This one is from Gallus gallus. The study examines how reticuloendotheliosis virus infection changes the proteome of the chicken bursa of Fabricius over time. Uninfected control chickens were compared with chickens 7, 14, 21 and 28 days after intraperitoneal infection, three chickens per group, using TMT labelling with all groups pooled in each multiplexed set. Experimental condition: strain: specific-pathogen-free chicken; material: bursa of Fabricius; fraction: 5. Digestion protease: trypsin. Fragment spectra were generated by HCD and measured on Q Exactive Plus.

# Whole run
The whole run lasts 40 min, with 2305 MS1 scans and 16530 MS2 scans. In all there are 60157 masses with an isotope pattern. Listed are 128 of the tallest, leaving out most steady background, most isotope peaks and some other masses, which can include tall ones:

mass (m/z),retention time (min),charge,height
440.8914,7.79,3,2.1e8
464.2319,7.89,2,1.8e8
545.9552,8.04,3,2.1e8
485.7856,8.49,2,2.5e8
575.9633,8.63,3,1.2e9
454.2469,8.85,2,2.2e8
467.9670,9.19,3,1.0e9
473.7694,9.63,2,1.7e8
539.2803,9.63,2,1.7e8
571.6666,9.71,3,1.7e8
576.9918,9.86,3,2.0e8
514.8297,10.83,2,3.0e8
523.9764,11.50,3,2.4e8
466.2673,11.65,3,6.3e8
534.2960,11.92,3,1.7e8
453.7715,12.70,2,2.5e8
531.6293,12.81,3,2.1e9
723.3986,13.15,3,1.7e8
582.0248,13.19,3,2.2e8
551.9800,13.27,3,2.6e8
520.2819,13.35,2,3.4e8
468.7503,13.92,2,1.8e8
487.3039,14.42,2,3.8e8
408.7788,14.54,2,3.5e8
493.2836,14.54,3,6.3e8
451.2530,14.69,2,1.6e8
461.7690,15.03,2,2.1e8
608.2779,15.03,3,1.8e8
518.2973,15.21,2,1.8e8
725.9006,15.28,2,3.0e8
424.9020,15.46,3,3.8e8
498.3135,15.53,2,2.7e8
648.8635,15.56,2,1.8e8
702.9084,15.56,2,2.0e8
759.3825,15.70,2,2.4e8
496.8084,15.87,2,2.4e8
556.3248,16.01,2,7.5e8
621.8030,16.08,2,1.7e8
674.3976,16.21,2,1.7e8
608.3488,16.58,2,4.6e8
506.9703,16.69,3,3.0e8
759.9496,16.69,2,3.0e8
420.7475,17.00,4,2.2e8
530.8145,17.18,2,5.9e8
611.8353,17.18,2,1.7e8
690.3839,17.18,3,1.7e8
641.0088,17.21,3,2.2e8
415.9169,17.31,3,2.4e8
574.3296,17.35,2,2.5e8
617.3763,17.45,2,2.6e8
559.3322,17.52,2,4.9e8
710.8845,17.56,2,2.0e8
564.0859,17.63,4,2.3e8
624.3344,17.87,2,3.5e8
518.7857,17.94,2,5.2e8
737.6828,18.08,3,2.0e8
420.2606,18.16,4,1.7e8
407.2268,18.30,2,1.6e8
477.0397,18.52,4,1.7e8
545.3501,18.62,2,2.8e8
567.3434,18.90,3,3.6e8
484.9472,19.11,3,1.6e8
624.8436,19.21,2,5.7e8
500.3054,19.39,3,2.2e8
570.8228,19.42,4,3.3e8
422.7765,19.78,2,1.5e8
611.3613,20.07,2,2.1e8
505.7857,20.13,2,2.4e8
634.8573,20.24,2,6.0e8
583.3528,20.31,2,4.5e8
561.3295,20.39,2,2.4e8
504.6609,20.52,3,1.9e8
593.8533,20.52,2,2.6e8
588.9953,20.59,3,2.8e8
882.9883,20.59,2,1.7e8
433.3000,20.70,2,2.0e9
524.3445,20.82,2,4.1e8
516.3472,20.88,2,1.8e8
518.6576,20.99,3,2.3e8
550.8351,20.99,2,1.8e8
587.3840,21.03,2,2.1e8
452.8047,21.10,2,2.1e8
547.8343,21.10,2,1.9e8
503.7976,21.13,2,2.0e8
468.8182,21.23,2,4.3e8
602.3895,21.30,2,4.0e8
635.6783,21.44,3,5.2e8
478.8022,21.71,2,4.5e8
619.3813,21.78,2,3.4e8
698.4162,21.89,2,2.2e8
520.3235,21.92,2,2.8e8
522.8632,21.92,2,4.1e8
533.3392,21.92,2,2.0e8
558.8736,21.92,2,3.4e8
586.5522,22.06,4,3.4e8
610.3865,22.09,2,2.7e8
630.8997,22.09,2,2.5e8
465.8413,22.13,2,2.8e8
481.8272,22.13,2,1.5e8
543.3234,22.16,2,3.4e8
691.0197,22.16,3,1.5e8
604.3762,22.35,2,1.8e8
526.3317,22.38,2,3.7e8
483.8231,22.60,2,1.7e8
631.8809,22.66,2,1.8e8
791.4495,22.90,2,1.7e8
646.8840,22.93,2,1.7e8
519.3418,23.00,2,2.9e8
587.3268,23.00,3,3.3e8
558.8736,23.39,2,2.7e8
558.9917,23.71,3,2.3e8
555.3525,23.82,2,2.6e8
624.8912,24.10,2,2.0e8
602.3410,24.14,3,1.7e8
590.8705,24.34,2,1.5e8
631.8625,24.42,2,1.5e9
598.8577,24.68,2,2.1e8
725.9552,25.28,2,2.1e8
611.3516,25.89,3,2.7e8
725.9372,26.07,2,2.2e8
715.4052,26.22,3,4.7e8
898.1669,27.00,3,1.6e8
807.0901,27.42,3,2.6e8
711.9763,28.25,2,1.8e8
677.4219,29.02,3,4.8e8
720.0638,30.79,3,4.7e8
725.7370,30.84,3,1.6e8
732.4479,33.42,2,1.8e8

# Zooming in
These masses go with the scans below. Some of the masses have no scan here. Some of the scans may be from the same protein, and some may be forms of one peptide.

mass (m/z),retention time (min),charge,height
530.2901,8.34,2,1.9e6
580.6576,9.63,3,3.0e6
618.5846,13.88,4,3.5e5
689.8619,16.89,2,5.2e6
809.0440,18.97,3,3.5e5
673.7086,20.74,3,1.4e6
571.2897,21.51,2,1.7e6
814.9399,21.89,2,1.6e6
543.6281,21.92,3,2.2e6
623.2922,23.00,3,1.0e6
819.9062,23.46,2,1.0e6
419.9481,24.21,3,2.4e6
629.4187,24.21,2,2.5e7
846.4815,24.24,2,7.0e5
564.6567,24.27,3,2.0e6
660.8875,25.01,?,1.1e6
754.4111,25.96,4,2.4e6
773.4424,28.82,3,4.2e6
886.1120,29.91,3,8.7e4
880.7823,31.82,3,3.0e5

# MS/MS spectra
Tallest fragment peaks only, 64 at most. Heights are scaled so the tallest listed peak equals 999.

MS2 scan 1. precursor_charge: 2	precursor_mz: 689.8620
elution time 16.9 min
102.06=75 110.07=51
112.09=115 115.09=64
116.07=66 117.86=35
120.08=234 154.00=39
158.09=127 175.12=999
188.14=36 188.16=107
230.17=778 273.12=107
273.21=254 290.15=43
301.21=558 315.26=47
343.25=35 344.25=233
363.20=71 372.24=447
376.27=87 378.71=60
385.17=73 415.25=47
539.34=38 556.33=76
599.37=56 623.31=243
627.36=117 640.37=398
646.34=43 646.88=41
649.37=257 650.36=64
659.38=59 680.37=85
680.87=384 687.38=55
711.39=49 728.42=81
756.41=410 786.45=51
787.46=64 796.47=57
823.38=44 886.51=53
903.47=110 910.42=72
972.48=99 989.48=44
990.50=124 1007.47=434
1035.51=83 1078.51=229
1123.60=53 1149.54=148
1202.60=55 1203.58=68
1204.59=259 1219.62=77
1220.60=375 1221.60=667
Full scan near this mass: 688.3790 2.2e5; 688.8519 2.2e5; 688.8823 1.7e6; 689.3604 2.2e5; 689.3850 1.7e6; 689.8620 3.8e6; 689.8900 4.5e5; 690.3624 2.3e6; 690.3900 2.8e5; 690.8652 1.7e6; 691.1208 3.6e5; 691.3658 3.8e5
Peak labels: {"y1": 175.12, "y2": 290.15, "y5": 623.31, "y7": 823.38, "y8": 910.42, "y9": 1007.47, "y10": 1078.51, "b1": 301.21, "b2": 372.24, "b4": 556.33, "b5": 627.36, "b6": 756.41, "b7": 903.47, "b8": 990.50, "b10": 1204.59, "y1-NH3": 158.09, "y2-NH3": 273.12, "b8-H2O": 972.48, "a1": 273.21, "a2": 344.25, "a5": 599.37, "a6": 728.42, "PSAE internal": 385.17, "E immonium": 102.06, "R-NH3 immonium": 112.09, "F immonium": 120.08, "cleaved tag": 230.17}
Ranked matches: {"[TMT6plex]-AAPSAEFSVDR": 0.99}
Protein: Spondin-1 (SPON1, Q9W770)

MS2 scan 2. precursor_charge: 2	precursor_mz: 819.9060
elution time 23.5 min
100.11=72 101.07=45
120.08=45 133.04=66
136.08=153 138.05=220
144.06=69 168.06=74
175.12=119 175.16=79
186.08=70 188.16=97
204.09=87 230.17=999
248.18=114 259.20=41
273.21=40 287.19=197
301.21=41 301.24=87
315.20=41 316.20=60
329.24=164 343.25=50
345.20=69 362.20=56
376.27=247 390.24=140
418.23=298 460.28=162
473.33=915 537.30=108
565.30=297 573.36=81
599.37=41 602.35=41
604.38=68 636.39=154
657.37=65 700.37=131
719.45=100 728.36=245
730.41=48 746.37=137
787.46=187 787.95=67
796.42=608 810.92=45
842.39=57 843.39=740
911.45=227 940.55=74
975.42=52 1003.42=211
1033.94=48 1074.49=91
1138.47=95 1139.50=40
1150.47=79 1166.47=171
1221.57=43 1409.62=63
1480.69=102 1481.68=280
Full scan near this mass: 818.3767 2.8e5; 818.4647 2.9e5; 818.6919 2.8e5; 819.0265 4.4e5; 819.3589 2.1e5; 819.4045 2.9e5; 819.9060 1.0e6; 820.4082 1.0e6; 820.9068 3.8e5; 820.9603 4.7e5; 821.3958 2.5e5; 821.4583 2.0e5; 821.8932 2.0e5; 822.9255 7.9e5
Peak labels: {"y1": 376.27, "y2": 473.33, "y3": 636.39, "y4": 796.42, "y5": 911.45, "y7": 1221.57, "b1": 287.19, "b2": 418.23, "b3": 565.30, "b4": 728.36, "b5": 843.39, "b6": 1003.42, "b7": 1166.47, "a1": 259.20, "a2": 390.24, "a3": 537.30, "a4": 700.37, "a6": 975.42, "F immonium": 120.08, "C(cam) immonium": 133.04, "Y immonium": 136.08, "cleaved tag": 230.17}
Ranked matches: {"[TMT6plex]-GMFYN[Deamidated]C[Carbamidomethyl]YPK[TMT6plex]": 0.99}
Protein: Prolyl endopeptidase (PREP, A0A8V0YJW4)

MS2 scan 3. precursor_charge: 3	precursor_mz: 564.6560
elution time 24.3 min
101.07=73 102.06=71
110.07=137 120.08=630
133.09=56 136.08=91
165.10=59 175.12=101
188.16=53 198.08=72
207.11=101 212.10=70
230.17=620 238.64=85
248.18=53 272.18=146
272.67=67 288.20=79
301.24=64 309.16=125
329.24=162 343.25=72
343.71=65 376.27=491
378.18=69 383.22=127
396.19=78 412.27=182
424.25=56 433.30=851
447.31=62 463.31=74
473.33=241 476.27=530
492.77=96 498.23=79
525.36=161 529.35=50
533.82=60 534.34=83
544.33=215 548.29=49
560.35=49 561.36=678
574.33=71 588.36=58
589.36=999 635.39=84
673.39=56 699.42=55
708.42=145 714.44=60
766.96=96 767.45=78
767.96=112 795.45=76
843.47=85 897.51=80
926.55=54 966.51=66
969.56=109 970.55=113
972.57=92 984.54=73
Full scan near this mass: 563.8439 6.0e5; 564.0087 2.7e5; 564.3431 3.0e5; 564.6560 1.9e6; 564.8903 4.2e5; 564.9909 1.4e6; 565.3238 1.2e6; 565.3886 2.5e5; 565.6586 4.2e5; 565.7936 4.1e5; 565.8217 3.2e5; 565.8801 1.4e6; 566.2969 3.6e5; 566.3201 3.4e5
Peak labels: {"y1": 376.27, "y2": 433.30, "y3": 561.36, "y4": 708.42, "y5": 795.45, "b1": 329.24, "b2": 476.27, "b3": 589.36, "b6": 897.51, "b7": 984.54, "y3-NH3": 544.33, "y3-NH3++": 272.67, "b2-CH4SO": 412.27, "b3-CH4SO": 525.36, "a1": 301.24, "PN internal": 212.10, "PPN internal": 309.16, "PPNS internal": 396.19, "Q immonium": 101.07, "F immonium": 120.08, "cleaved tag": 230.17}
Ranked matches: {"[TMT6plex]-VM[Oxidation]LPPNSFQGK[TMT6plex]": 0.99}
Protein: 2,4-dienoyl-CoA reductase [(3E)-enoyl-CoA-producing], mitochondrial (DECR1, A0A8V0YG03)
Probably mixed in: [TMT6plex]-SLVQGELVTASK[TMT6plex], charge 3, m/z 564.01; its peaks: y2 463.31, b3 529.35, y3 534.34, y4 635.39, b5 714.44

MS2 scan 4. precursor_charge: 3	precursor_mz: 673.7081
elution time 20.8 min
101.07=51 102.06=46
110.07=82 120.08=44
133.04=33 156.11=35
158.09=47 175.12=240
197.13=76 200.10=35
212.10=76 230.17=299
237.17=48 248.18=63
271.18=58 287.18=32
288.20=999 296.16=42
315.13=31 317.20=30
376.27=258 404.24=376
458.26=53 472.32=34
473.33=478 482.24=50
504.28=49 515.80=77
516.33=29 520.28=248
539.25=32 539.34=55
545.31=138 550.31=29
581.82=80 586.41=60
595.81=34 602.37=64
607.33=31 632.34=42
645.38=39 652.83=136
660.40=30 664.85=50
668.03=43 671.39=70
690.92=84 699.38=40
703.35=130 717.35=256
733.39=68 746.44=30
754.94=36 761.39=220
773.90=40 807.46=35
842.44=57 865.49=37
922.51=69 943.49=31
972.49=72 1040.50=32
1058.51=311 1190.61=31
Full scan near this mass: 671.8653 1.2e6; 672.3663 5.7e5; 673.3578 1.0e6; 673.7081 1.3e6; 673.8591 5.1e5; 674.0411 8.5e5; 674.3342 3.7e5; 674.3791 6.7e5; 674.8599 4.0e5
Peak labels: {"y1": 376.27, "y2": 473.33, "y2++": 237.17, "y3": 586.41, "b7++": 515.80, "b8": 1190.61, "b8++": 595.81, "b9++": 652.83, "b10++": 717.35, "b11++": 773.90, "precursor-NH3+++": 668.03, "E immonium": 102.06, "F immonium": 120.08, "C(cam) immonium": 133.04, "cleaved tag": 230.17}
Ranked matches: {"[TMT6plex]-RPFLASEC[Carbamidomethyl]NELPK[TMT6plex]": 0.99}
Protein: Pre-mRNA-splicing factor ISY1 homolog (ISY1, F1P220)

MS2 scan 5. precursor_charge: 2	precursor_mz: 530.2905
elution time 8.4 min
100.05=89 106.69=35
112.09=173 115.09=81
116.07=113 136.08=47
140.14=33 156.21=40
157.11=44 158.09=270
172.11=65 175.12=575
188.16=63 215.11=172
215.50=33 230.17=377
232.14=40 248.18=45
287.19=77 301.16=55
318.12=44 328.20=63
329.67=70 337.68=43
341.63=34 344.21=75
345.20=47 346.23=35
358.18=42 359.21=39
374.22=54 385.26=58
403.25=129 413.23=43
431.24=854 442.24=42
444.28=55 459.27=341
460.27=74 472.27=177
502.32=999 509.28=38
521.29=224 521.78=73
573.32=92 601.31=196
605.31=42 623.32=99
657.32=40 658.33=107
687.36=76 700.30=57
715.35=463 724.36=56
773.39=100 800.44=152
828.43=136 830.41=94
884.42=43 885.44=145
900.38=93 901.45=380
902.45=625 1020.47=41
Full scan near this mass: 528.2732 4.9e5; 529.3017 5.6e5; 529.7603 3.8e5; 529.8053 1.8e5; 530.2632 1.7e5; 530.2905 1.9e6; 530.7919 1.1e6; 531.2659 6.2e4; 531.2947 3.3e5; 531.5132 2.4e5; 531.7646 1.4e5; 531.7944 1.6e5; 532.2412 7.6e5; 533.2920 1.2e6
Peak labels: {"y1": 175.12, "y2": 232.14, "y5": 459.27, "y8": 773.39, "b1": 287.19, "b2": 344.21, "b3": 472.27, "b4": 601.31, "b5": 658.33, "b6": 715.35, "b7": 828.43, "y1-H2O": 157.11, "y1-NH3": 158.09, "y2-NH3": 215.11, "y3-NH3": 328.20, "y5-NH3": 442.24, "a3": 444.28, "a4": 573.32, "a6": 687.36, "a7": 800.44, "precursor-H2O++": 521.29, "precursor-NH3++": 521.78, "R-NH3 immonium": 112.09, "cleaved tag": 230.17}
Ranked matches: {"[TMT6plex]-GGQEGGLGR": 0.99}
Protein: Zinc finger protein AEBP2 (AEBP2, A0A1D5PMP0)

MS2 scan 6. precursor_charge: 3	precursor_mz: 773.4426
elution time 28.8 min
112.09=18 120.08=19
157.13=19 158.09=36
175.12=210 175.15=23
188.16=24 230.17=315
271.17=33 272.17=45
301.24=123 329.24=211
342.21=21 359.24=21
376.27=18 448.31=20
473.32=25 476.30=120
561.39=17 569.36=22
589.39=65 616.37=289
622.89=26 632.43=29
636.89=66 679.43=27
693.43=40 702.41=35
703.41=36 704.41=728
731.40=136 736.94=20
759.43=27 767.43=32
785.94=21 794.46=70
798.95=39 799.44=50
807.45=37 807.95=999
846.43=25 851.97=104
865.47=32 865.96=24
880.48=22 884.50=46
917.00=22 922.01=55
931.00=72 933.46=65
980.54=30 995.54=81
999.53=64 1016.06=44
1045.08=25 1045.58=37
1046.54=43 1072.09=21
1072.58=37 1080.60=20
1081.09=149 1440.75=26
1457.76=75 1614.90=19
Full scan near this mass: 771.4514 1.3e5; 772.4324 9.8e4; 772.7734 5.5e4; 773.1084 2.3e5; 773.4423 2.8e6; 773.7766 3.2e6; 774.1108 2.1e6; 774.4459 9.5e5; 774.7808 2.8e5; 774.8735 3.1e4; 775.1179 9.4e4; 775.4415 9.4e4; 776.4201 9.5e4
Peak labels: {"y1": 175.12, "y3": 359.24, "y6": 616.37, "y7": 731.40, "y8": 846.43, "y9": 933.46, "y10": 1046.54, "y11++": 702.41, "y12++": 759.43, "y13": 1614.90, "y13++": 807.95, "y14++": 865.47, "y15++": 922.01, "y16++": 995.54, "b1": 329.24, "b2": 476.30, "b3": 589.39, "b4": 704.41, "b7++": 636.89, "b8++": 693.43, "b9++": 736.94, "b10++": 794.46, "b11++": 851.97, "b12++": 880.48, "b13++": 931.00, "b14++": 980.54, "b15++": 1016.06, "y1-NH3": 158.09, "y2-NH3": 271.17, "y3-NH3": 342.21, "y13-H2O++": 798.95, "y13-NH3++": 799.44, "b10-NH3++": 785.94, "a1": 301.24, "a2": 448.31, "a3": 561.39, "precursor-H2O+++": 767.43, "PNK[TMT6plex] internal": 569.36, "PNK[TMT6plex]LSD internal": 884.50, "R-NH3 immonium": 112.09, "F immonium": 120.08, "cleaved tag": 230.17}
Ranked matches: {"[TMT6plex]-VFLDPNK[TMT6plex]LSDDGTVALR": 0.99}
Protein: Prolyl endopeptidase (PREP, A0A8V0YJW4)

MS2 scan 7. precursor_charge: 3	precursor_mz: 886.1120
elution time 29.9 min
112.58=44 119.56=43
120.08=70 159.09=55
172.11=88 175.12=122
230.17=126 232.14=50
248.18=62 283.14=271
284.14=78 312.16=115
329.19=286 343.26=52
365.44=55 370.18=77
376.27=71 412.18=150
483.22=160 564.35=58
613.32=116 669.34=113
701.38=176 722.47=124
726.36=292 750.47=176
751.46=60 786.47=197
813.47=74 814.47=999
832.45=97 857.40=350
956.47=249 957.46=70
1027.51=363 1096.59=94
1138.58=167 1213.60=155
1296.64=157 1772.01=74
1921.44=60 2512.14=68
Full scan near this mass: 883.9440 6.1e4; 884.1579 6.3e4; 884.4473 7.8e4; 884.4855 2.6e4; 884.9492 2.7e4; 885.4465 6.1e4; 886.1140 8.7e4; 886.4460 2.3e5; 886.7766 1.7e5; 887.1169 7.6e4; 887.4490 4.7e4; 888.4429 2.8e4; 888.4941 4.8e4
Peak labels: {"y1": 175.12, "y2": 232.14, "y3": 329.19, "y6": 669.34, "y7": 726.36, "y8": 857.40, "y9": 956.47, "y10": 1027.51, "y12": 1213.60, "b1": 343.26, "b5": 701.38, "b6": 814.47, "b9": 1096.59, "y3-NH3": 312.16, "y13-CH4SO": 1296.64, "b6-CH4SO": 750.47, "a6": 786.47, "PGQ internal": 283.14, "PW internal": 284.14, "PGQE internal": 412.18, "PGQEA internal": 483.22, "W immonium": 159.09, "cleaved tag": 230.17}
Ranked matches: {"[TMT6plex]-LM[Oxidation]GPGLPGQEAM[Oxidation]SVAVMGGPWPGR": 0.99}
Protein: Marginal zone B and B1 cell specific protein (MZB1, A0A8V0XSZ9)

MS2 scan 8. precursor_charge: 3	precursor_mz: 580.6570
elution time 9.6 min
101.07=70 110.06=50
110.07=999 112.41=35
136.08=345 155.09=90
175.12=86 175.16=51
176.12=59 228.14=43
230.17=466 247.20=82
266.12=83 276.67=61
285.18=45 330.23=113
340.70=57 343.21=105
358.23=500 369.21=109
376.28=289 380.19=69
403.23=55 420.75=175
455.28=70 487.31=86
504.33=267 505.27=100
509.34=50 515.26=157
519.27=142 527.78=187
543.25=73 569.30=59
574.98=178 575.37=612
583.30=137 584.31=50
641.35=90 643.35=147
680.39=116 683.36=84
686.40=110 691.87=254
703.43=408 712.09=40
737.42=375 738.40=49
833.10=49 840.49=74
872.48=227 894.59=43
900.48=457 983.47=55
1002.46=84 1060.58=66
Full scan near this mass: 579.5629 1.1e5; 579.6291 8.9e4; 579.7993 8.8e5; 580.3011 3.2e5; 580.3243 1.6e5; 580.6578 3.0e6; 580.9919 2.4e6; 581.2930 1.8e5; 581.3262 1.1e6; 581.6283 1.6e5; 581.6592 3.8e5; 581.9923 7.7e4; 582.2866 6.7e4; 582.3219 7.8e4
Peak labels: {"y1": 376.28, "y2": 504.33, "y3": 575.37, "y4": 703.43, "y5": 840.49, "y5++": 420.75, "y7": 1060.58, "y9++": 643.35, "y10++": 691.87, "b1": 358.23, "b2": 455.28, "b4": 680.39, "b5": 737.42, "b6": 900.48, "b7++": 519.27, "b8++": 583.30, "y2-NH3": 487.31, "y4-NH3": 686.40, "y10-NH3++": 683.36, "a1": 330.23, "a6": 872.48, "precursor-NH3+++": 574.98, "HQ internal": 266.12, "Q immonium": 101.07, "H immonium": 110.07, "Y immonium": 136.08, "cleaved tag": 230.17}
Ranked matches: {"[TMT6plex]-QPPQGYHQAQK[TMT6plex]": 0.99}
Protein: BAG cochaperone 3 (BAG3, A0A8V0X9C2)

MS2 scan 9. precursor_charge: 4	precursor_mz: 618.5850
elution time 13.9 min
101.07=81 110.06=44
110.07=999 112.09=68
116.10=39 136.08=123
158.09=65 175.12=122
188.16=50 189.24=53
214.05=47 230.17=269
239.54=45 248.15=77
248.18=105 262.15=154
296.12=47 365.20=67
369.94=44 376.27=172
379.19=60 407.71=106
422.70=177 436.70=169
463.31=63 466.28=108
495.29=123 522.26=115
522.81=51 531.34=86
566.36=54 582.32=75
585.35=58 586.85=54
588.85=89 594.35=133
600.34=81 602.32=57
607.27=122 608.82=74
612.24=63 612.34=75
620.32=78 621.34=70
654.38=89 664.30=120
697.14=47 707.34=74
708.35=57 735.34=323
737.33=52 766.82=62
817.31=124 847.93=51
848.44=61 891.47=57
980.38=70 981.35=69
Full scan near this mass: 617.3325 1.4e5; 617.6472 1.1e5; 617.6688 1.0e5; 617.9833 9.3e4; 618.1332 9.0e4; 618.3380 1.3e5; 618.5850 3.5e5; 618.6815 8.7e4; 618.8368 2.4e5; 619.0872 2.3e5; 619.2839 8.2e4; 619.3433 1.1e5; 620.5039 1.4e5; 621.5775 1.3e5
Peak labels: {"y1": 376.27, "y5++": 531.34, "y6++": 588.85, "y7++": 654.38, "b2": 495.29, "b2++": 248.15, "b3": 594.35, "a3": 566.36, "Q immonium": 101.07, "H immonium": 110.07, "cleaved tag": 230.17}
Ranked matches: {"[TMT6plex]-HQVPSEQEMDVDK[TMT6plex]NK[TMT6plex]": 0.75}
Protein: Tumor suppressor BRCA2 (brca2, Q8UW79), if the peptide is right

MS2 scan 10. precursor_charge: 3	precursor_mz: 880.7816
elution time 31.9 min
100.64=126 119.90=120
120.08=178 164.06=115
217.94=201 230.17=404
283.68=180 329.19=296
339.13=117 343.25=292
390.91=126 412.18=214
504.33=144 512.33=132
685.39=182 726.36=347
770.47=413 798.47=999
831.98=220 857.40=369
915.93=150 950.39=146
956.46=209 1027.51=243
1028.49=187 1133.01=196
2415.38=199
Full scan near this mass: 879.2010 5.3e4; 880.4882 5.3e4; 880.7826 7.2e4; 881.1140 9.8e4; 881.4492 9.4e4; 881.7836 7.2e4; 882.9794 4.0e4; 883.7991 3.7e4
Relative to scan 7, the neutral mass is about 15.99 Da lighter. Shared peaks include scan 7's b1, y3, y7, y8, y9 and y10. Moved by the same mass: that scan's b5 to 685.39, b6 to 798.47.
Peak labels: {"y3": 329.19, "y7": 726.36, "y8": 857.40, "y9": 956.46, "y10": 1027.51, "b1": 343.25, "b5": 685.39, "b6": 798.47, "a6": 770.47, "PGQE internal": 412.18, "cleaved tag": 230.17}
Ranked matches: {"[TMT6plex]-LMGPGLPGQEAM[Oxidation]SVAVMGGPWPGR": 0.90}
Protein: Marginal zone B and B1 cell specific protein (MZB1, A0A8V0XSZ9)

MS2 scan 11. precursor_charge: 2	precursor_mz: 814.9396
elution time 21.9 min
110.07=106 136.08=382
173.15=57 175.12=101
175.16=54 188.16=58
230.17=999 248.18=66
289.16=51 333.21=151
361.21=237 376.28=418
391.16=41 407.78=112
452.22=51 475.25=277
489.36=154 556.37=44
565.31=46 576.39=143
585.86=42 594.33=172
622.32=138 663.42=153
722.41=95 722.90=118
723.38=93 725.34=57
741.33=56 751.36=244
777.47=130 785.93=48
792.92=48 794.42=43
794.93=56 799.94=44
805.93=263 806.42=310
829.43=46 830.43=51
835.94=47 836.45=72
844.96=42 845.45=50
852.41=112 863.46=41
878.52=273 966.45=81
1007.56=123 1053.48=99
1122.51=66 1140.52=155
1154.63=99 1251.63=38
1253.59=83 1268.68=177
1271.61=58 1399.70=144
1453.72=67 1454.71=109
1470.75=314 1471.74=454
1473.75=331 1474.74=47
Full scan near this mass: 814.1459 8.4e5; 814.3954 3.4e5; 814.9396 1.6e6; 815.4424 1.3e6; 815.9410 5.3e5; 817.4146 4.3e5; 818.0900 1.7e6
Peak labels: {"y1": 376.28, "y2": 489.36, "y3": 576.39, "y4": 663.42, "y5": 777.47, "y6": 878.52, "y7": 1007.56, "y8": 1154.63, "y9": 1268.68, "b1": 361.21, "b2": 475.25, "b3": 622.32, "b4": 751.36, "b5": 852.41, "b6": 966.45, "b7": 1053.48, "b8": 1140.52, "b9": 1253.59, "y9-NH3": 1251.63, "b8-H2O": 1122.51, "a1": 333.21, "a3": 594.33, "precursor-H2O++": 805.93, "precursor-NH3++": 806.42, "NFE internal": 391.16, "cleaved tag": 230.17}
Ranked matches: {"[TMT6plex]-MNFETNSSLK[TMT6plex]": 0.99}
Protein: Ubiquitin carboxyl-terminal hydrolase (UCHL3, A0A8V0X8W4)

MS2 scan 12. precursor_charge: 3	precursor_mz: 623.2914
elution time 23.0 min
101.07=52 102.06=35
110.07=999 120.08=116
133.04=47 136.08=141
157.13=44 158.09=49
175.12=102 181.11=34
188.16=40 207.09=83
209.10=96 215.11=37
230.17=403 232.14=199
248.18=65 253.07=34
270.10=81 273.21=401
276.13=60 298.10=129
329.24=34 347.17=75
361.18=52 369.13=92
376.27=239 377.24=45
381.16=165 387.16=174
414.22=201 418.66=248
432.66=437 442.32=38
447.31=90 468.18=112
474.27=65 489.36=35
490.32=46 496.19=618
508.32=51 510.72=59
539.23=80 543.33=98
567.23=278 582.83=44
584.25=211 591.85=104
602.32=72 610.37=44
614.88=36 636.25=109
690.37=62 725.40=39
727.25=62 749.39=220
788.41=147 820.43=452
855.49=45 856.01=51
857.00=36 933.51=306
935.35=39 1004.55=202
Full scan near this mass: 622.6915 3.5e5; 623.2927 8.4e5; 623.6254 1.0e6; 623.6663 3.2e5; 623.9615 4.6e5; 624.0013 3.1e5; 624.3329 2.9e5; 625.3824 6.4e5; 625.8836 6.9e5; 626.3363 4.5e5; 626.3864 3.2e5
Peak labels: {"y1": 175.12, "y2": 232.14, "y3": 361.18, "y4": 474.27, "y5": 602.32, "y6": 749.39, "y7": 820.43, "y8": 933.51, "y9": 1004.55, "b1": 381.16, "b2": 496.19, "b3": 567.23, "b4": 727.25, "b5++": 432.66, "b6": 935.35, "b6++": 468.18, "y1-NH3": 158.09, "y2-NH3": 215.11, "a3": 539.23, "HA-CO internal": 181.11, "HA internal": 209.10, "C[Carbamidomethyl]H-CO internal": 270.10, "FQ internal": 276.13, "C[Carbamidomethyl]H internal": 298.10, "AFQ internal": 347.17, "AC[Carbamidomethyl]H internal": 369.13, "Q immonium": 101.07, "E immonium": 102.06, "H immonium": 110.07, "F immonium": 120.08, "C(cam) immonium": 133.04, "cleaved tag": 230.17}
Ranked matches: {"[TMT6plex]-C[Trioxidation]DAC[Carbamidomethyl]HAIAFQLEGR": 0.90}
Protein: Marginal zone B and B1 cell specific protein (MZB1, A0A8V0XSZ9)

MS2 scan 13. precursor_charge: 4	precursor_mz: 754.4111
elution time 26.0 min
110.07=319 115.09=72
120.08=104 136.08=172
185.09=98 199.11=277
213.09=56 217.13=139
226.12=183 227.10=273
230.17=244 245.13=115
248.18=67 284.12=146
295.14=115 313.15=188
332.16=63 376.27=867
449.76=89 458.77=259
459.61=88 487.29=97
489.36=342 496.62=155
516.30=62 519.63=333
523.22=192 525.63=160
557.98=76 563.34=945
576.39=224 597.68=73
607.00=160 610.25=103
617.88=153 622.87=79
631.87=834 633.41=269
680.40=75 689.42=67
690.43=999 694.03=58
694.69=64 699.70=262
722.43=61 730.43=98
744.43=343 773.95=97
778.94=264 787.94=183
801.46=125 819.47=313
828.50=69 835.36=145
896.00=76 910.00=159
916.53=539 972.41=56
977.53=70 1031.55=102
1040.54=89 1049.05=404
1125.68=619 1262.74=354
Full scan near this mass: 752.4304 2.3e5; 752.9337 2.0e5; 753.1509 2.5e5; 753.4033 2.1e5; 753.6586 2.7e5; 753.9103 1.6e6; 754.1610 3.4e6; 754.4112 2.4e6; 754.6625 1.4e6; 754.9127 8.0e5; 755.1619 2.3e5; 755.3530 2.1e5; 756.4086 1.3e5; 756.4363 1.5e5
Peak labels: {"y1": 376.27, "y2": 489.36, "y3": 576.39, "y4": 633.41, "y5": 690.43, "y6": 819.47, "y7": 916.53, "y7++": 458.77, "y8": 1031.55, "b8": 1125.68, "b8++": 563.34, "b9": 1262.74, "b9++": 631.87, "b10++": 680.40, "b11++": 744.43, "b11+++": 496.62, "b12++": 787.94, "b12+++": 525.63, "b13+++": 557.98, "b14++": 910.00, "b14+++": 607.00, "b16++": 1049.05, "b16+++": 699.70, "y6-H2O": 801.46, "y7-H2O++": 449.76, "b9-H2O++": 622.87, "b12-H2O++": 778.94, "b16-NH3++": 1040.54, "SP internal": 185.09, "PE-CO internal": 199.11, "DP internal": 213.09, "PF-CO internal": 217.13, "PQ internal": 226.12, "PE internal": 227.10, "PF internal": 245.13, "PEG internal": 284.12, "PQS-H2O internal": 295.14, "PQS internal": 313.15, "SPF internal": 332.16, "PFYD internal": 523.22, "H immonium": 110.07, "F immonium": 120.08, "Y immonium": 136.08, "cleaved tag": 230.17}
Ranked matches: {"[TMT6plex]-IRPLTSLDHPQSPFYDPEGGSIK[TMT6plex] at M+2": 0.99}
Protein: Spondin-1 (SPON1, Q9W770)

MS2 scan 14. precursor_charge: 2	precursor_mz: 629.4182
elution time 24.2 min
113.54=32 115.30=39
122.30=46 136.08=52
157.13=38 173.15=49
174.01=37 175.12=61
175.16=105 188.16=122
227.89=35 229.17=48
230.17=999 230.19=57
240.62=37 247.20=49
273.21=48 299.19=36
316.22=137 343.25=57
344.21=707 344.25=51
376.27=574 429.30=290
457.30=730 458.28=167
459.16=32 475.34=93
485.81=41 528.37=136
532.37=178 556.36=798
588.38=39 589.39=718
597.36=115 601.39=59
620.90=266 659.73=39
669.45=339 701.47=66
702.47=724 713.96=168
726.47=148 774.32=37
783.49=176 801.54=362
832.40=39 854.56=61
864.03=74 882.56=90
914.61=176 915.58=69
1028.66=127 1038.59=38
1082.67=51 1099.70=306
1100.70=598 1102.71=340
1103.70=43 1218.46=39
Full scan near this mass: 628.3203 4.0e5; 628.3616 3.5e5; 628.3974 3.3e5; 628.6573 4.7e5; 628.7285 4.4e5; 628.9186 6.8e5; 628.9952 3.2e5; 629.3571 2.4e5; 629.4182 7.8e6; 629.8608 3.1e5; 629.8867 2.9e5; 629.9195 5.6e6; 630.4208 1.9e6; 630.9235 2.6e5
Peak labels: {"y1": 376.27, "y2": 475.34, "y3": 589.39, "y4": 702.47, "y5": 801.54, "y6": 915.58, "b1": 343.25, "b2": 457.30, "b3": 556.36, "b4": 669.45, "b5": 783.49, "b6": 882.56, "a2": 429.30, "a3": 528.37, "a6": 854.56, "precursor-NH3++": 620.90, "cleaved tag": 230.17}
Ranked matches: {"[TMT6plex]-LNVLNVK[TMT6plex]": 0.65, "[TMT6plex]-LVNLNVK[TMT6plex]": 0.10}

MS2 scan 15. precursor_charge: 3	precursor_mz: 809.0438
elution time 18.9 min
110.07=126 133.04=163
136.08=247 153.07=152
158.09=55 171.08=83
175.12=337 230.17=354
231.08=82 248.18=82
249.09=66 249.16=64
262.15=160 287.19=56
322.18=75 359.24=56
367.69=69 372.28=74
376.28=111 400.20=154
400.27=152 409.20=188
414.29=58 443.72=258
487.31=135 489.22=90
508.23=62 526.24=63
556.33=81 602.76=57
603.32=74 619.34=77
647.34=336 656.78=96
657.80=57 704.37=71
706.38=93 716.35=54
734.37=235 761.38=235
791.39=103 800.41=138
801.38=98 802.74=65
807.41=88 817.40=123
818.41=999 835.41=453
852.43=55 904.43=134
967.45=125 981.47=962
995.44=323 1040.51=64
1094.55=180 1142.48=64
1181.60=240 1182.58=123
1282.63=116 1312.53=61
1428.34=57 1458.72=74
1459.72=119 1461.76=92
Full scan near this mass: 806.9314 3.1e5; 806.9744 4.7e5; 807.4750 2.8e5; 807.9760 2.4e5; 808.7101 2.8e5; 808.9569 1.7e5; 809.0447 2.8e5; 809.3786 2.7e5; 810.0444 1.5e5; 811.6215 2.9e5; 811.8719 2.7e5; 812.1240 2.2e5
Peak labels: {"y1": 175.12, "y2": 262.15, "y5": 603.32, "y6": 704.37, "y7": 761.38, "y8": 818.41, "y9": 981.47, "y10": 1094.55, "y11": 1181.60, "y12": 1282.63, "b1": 287.19, "b2": 400.27, "b3": 487.31, "b4": 647.34, "b5": 734.37, "b6": 835.41, "b7": 995.44, "b8": 1142.48, "y1-NH3": 158.09, "y8-H2O": 800.41, "y8-NH3": 801.38, "b5-H2O": 716.35, "b6-H2O": 817.40, "b10-H2O": 1312.53, "a2": 372.28, "a4": 619.34, "a5": 706.38, "a7": 967.45, "M[Oxidation]T-H2O internal": 231.08, "M[Oxidation]T internal": 249.09, "C(cam) immonium": 133.04, "Y immonium": 136.08, "cleaved tag": 230.17}
Ranked matches: {"[TMT6plex]-GLSC[Carbamidomethyl]STC[Carbamidomethyl]M[Oxidation]TSLYGGTNNLSR at M+1": 0.99}
Protein: B-cell lymphoma/leukemia 10 (BCL10, R4GI14)

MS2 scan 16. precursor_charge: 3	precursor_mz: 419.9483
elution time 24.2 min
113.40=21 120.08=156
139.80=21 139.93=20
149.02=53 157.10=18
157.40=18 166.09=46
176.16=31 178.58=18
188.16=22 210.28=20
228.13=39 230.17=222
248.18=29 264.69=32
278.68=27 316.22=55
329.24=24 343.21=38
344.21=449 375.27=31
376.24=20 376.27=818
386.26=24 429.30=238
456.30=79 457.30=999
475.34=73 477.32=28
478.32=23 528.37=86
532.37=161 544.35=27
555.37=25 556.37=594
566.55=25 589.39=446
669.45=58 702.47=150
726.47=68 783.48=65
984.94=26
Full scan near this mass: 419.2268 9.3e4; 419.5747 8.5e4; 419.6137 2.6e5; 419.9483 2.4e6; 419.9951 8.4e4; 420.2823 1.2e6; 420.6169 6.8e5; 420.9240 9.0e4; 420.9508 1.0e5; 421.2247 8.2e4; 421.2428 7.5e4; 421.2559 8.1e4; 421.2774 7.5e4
Peak labels: {"y1": 376.27, "y2": 475.34, "y3": 589.39, "y4": 702.47, "b3": 556.37, "b4": 669.45, "b5": 783.48, "a3": 528.37, "NL internal": 228.13, "cleaved tag": 230.17}
Ranked matches: {"[TMT6plex]-LVNLNVK[TMT6plex]": 0.80, "[TMT6plex]-LNVLNVK[TMT6plex]": 0.10}
Protein: Polypyrimidine tract-binding protein 2 (PTBP2, A0A8V1A0G5), if the peptide is right

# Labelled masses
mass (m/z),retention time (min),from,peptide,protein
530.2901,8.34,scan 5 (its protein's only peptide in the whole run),[TMT6plex]-GGQEGGLGR,AEBP2 (rests on one peptide)
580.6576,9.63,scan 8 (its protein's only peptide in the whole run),[TMT6plex]-QPPQGYHQAQK[TMT6plex],BAG3 (rests on one peptide)
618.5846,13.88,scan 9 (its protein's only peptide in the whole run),[TMT6plex]-HQVPSEQEMDVDK[TMT6plex]NK[TMT6plex] (uncertain),"brca2, if the peptide is right (rests on one peptide)"
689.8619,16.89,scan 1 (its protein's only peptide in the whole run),[TMT6plex]-AAPSAEFSVDR,SPON1 (rests on one peptide)
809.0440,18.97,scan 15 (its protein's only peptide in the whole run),[TMT6plex]-GLSC[Carbamidomethyl]STC[Carbamidomethyl]M[Oxidation]TSLYGGTNNLSR at M+1,BCL10 (rests on one peptide)
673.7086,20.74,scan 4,[TMT6plex]-RPFLASEC[Carbamidomethyl]NELPK[TMT6plex],ISY1
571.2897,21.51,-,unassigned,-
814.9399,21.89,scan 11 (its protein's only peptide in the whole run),[TMT6plex]-MNFETNSSLK[TMT6plex],UCHL3 (rests on one peptide)
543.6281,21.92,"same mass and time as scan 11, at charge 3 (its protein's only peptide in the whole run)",[TMT6plex]-MNFETNSSLK[TMT6plex],UCHL3 (rests on one peptide)
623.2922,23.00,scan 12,[TMT6plex]-C[Trioxidation]DAC[Carbamidomethyl]HAIAFQLEGR,MZB1
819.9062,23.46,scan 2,[TMT6plex]-GMFYN[Deamidated]C[Carbamidomethyl]YPK[TMT6plex],PREP
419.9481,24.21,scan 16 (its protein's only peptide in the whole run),[TMT6plex]-LVNLNVK[TMT6plex] (uncertain),"PTBP2, if the peptide is right (rests on one peptide)"
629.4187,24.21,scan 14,[TMT6plex]-LNVLNVK[TMT6plex] (uncertain),-
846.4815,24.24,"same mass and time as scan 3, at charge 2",[TMT6plex]-VM[Oxidation]LPPNSFQGK[TMT6plex],DECR1
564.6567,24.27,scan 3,[TMT6plex]-VM[Oxidation]LPPNSFQGK[TMT6plex],DECR1
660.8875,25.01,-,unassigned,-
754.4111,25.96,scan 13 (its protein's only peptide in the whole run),[TMT6plex]-IRPLTSLDHPQSPFYDPEGGSIK[TMT6plex] at M+2,SPON1 (rests on one peptide)
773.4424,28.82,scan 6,[TMT6plex]-VFLDPNK[TMT6plex]LSDDGTVALR,PREP
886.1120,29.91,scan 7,[TMT6plex]-LM[Oxidation]GPGLPGQEAM[Oxidation]SVAVMGGPWPGR,MZB1
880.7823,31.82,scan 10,[TMT6plex]-LMGPGLPGQEAM[Oxidation]SVAVMGGPWPGR,MZB1

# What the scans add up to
- Scans 1 and 13: 2 peptides of Spondin-1 (SPON1, Q9W770). These scans cover residues 294-304 and 371-393 of its 802 residues.
- Scans 2 and 6: 2 peptides of Prolyl endopeptidase (PREP, A0A8V0YJW4). These scans cover residues 164-180 and 236-244 of its 762 residues.
- Scans 7, 10 and 12: 2 peptides of Marginal zone B and B1 cell specific protein (MZB1, A0A8V0XSZ9). These scans cover residues 56-69 and 113-136 of its 197 residues.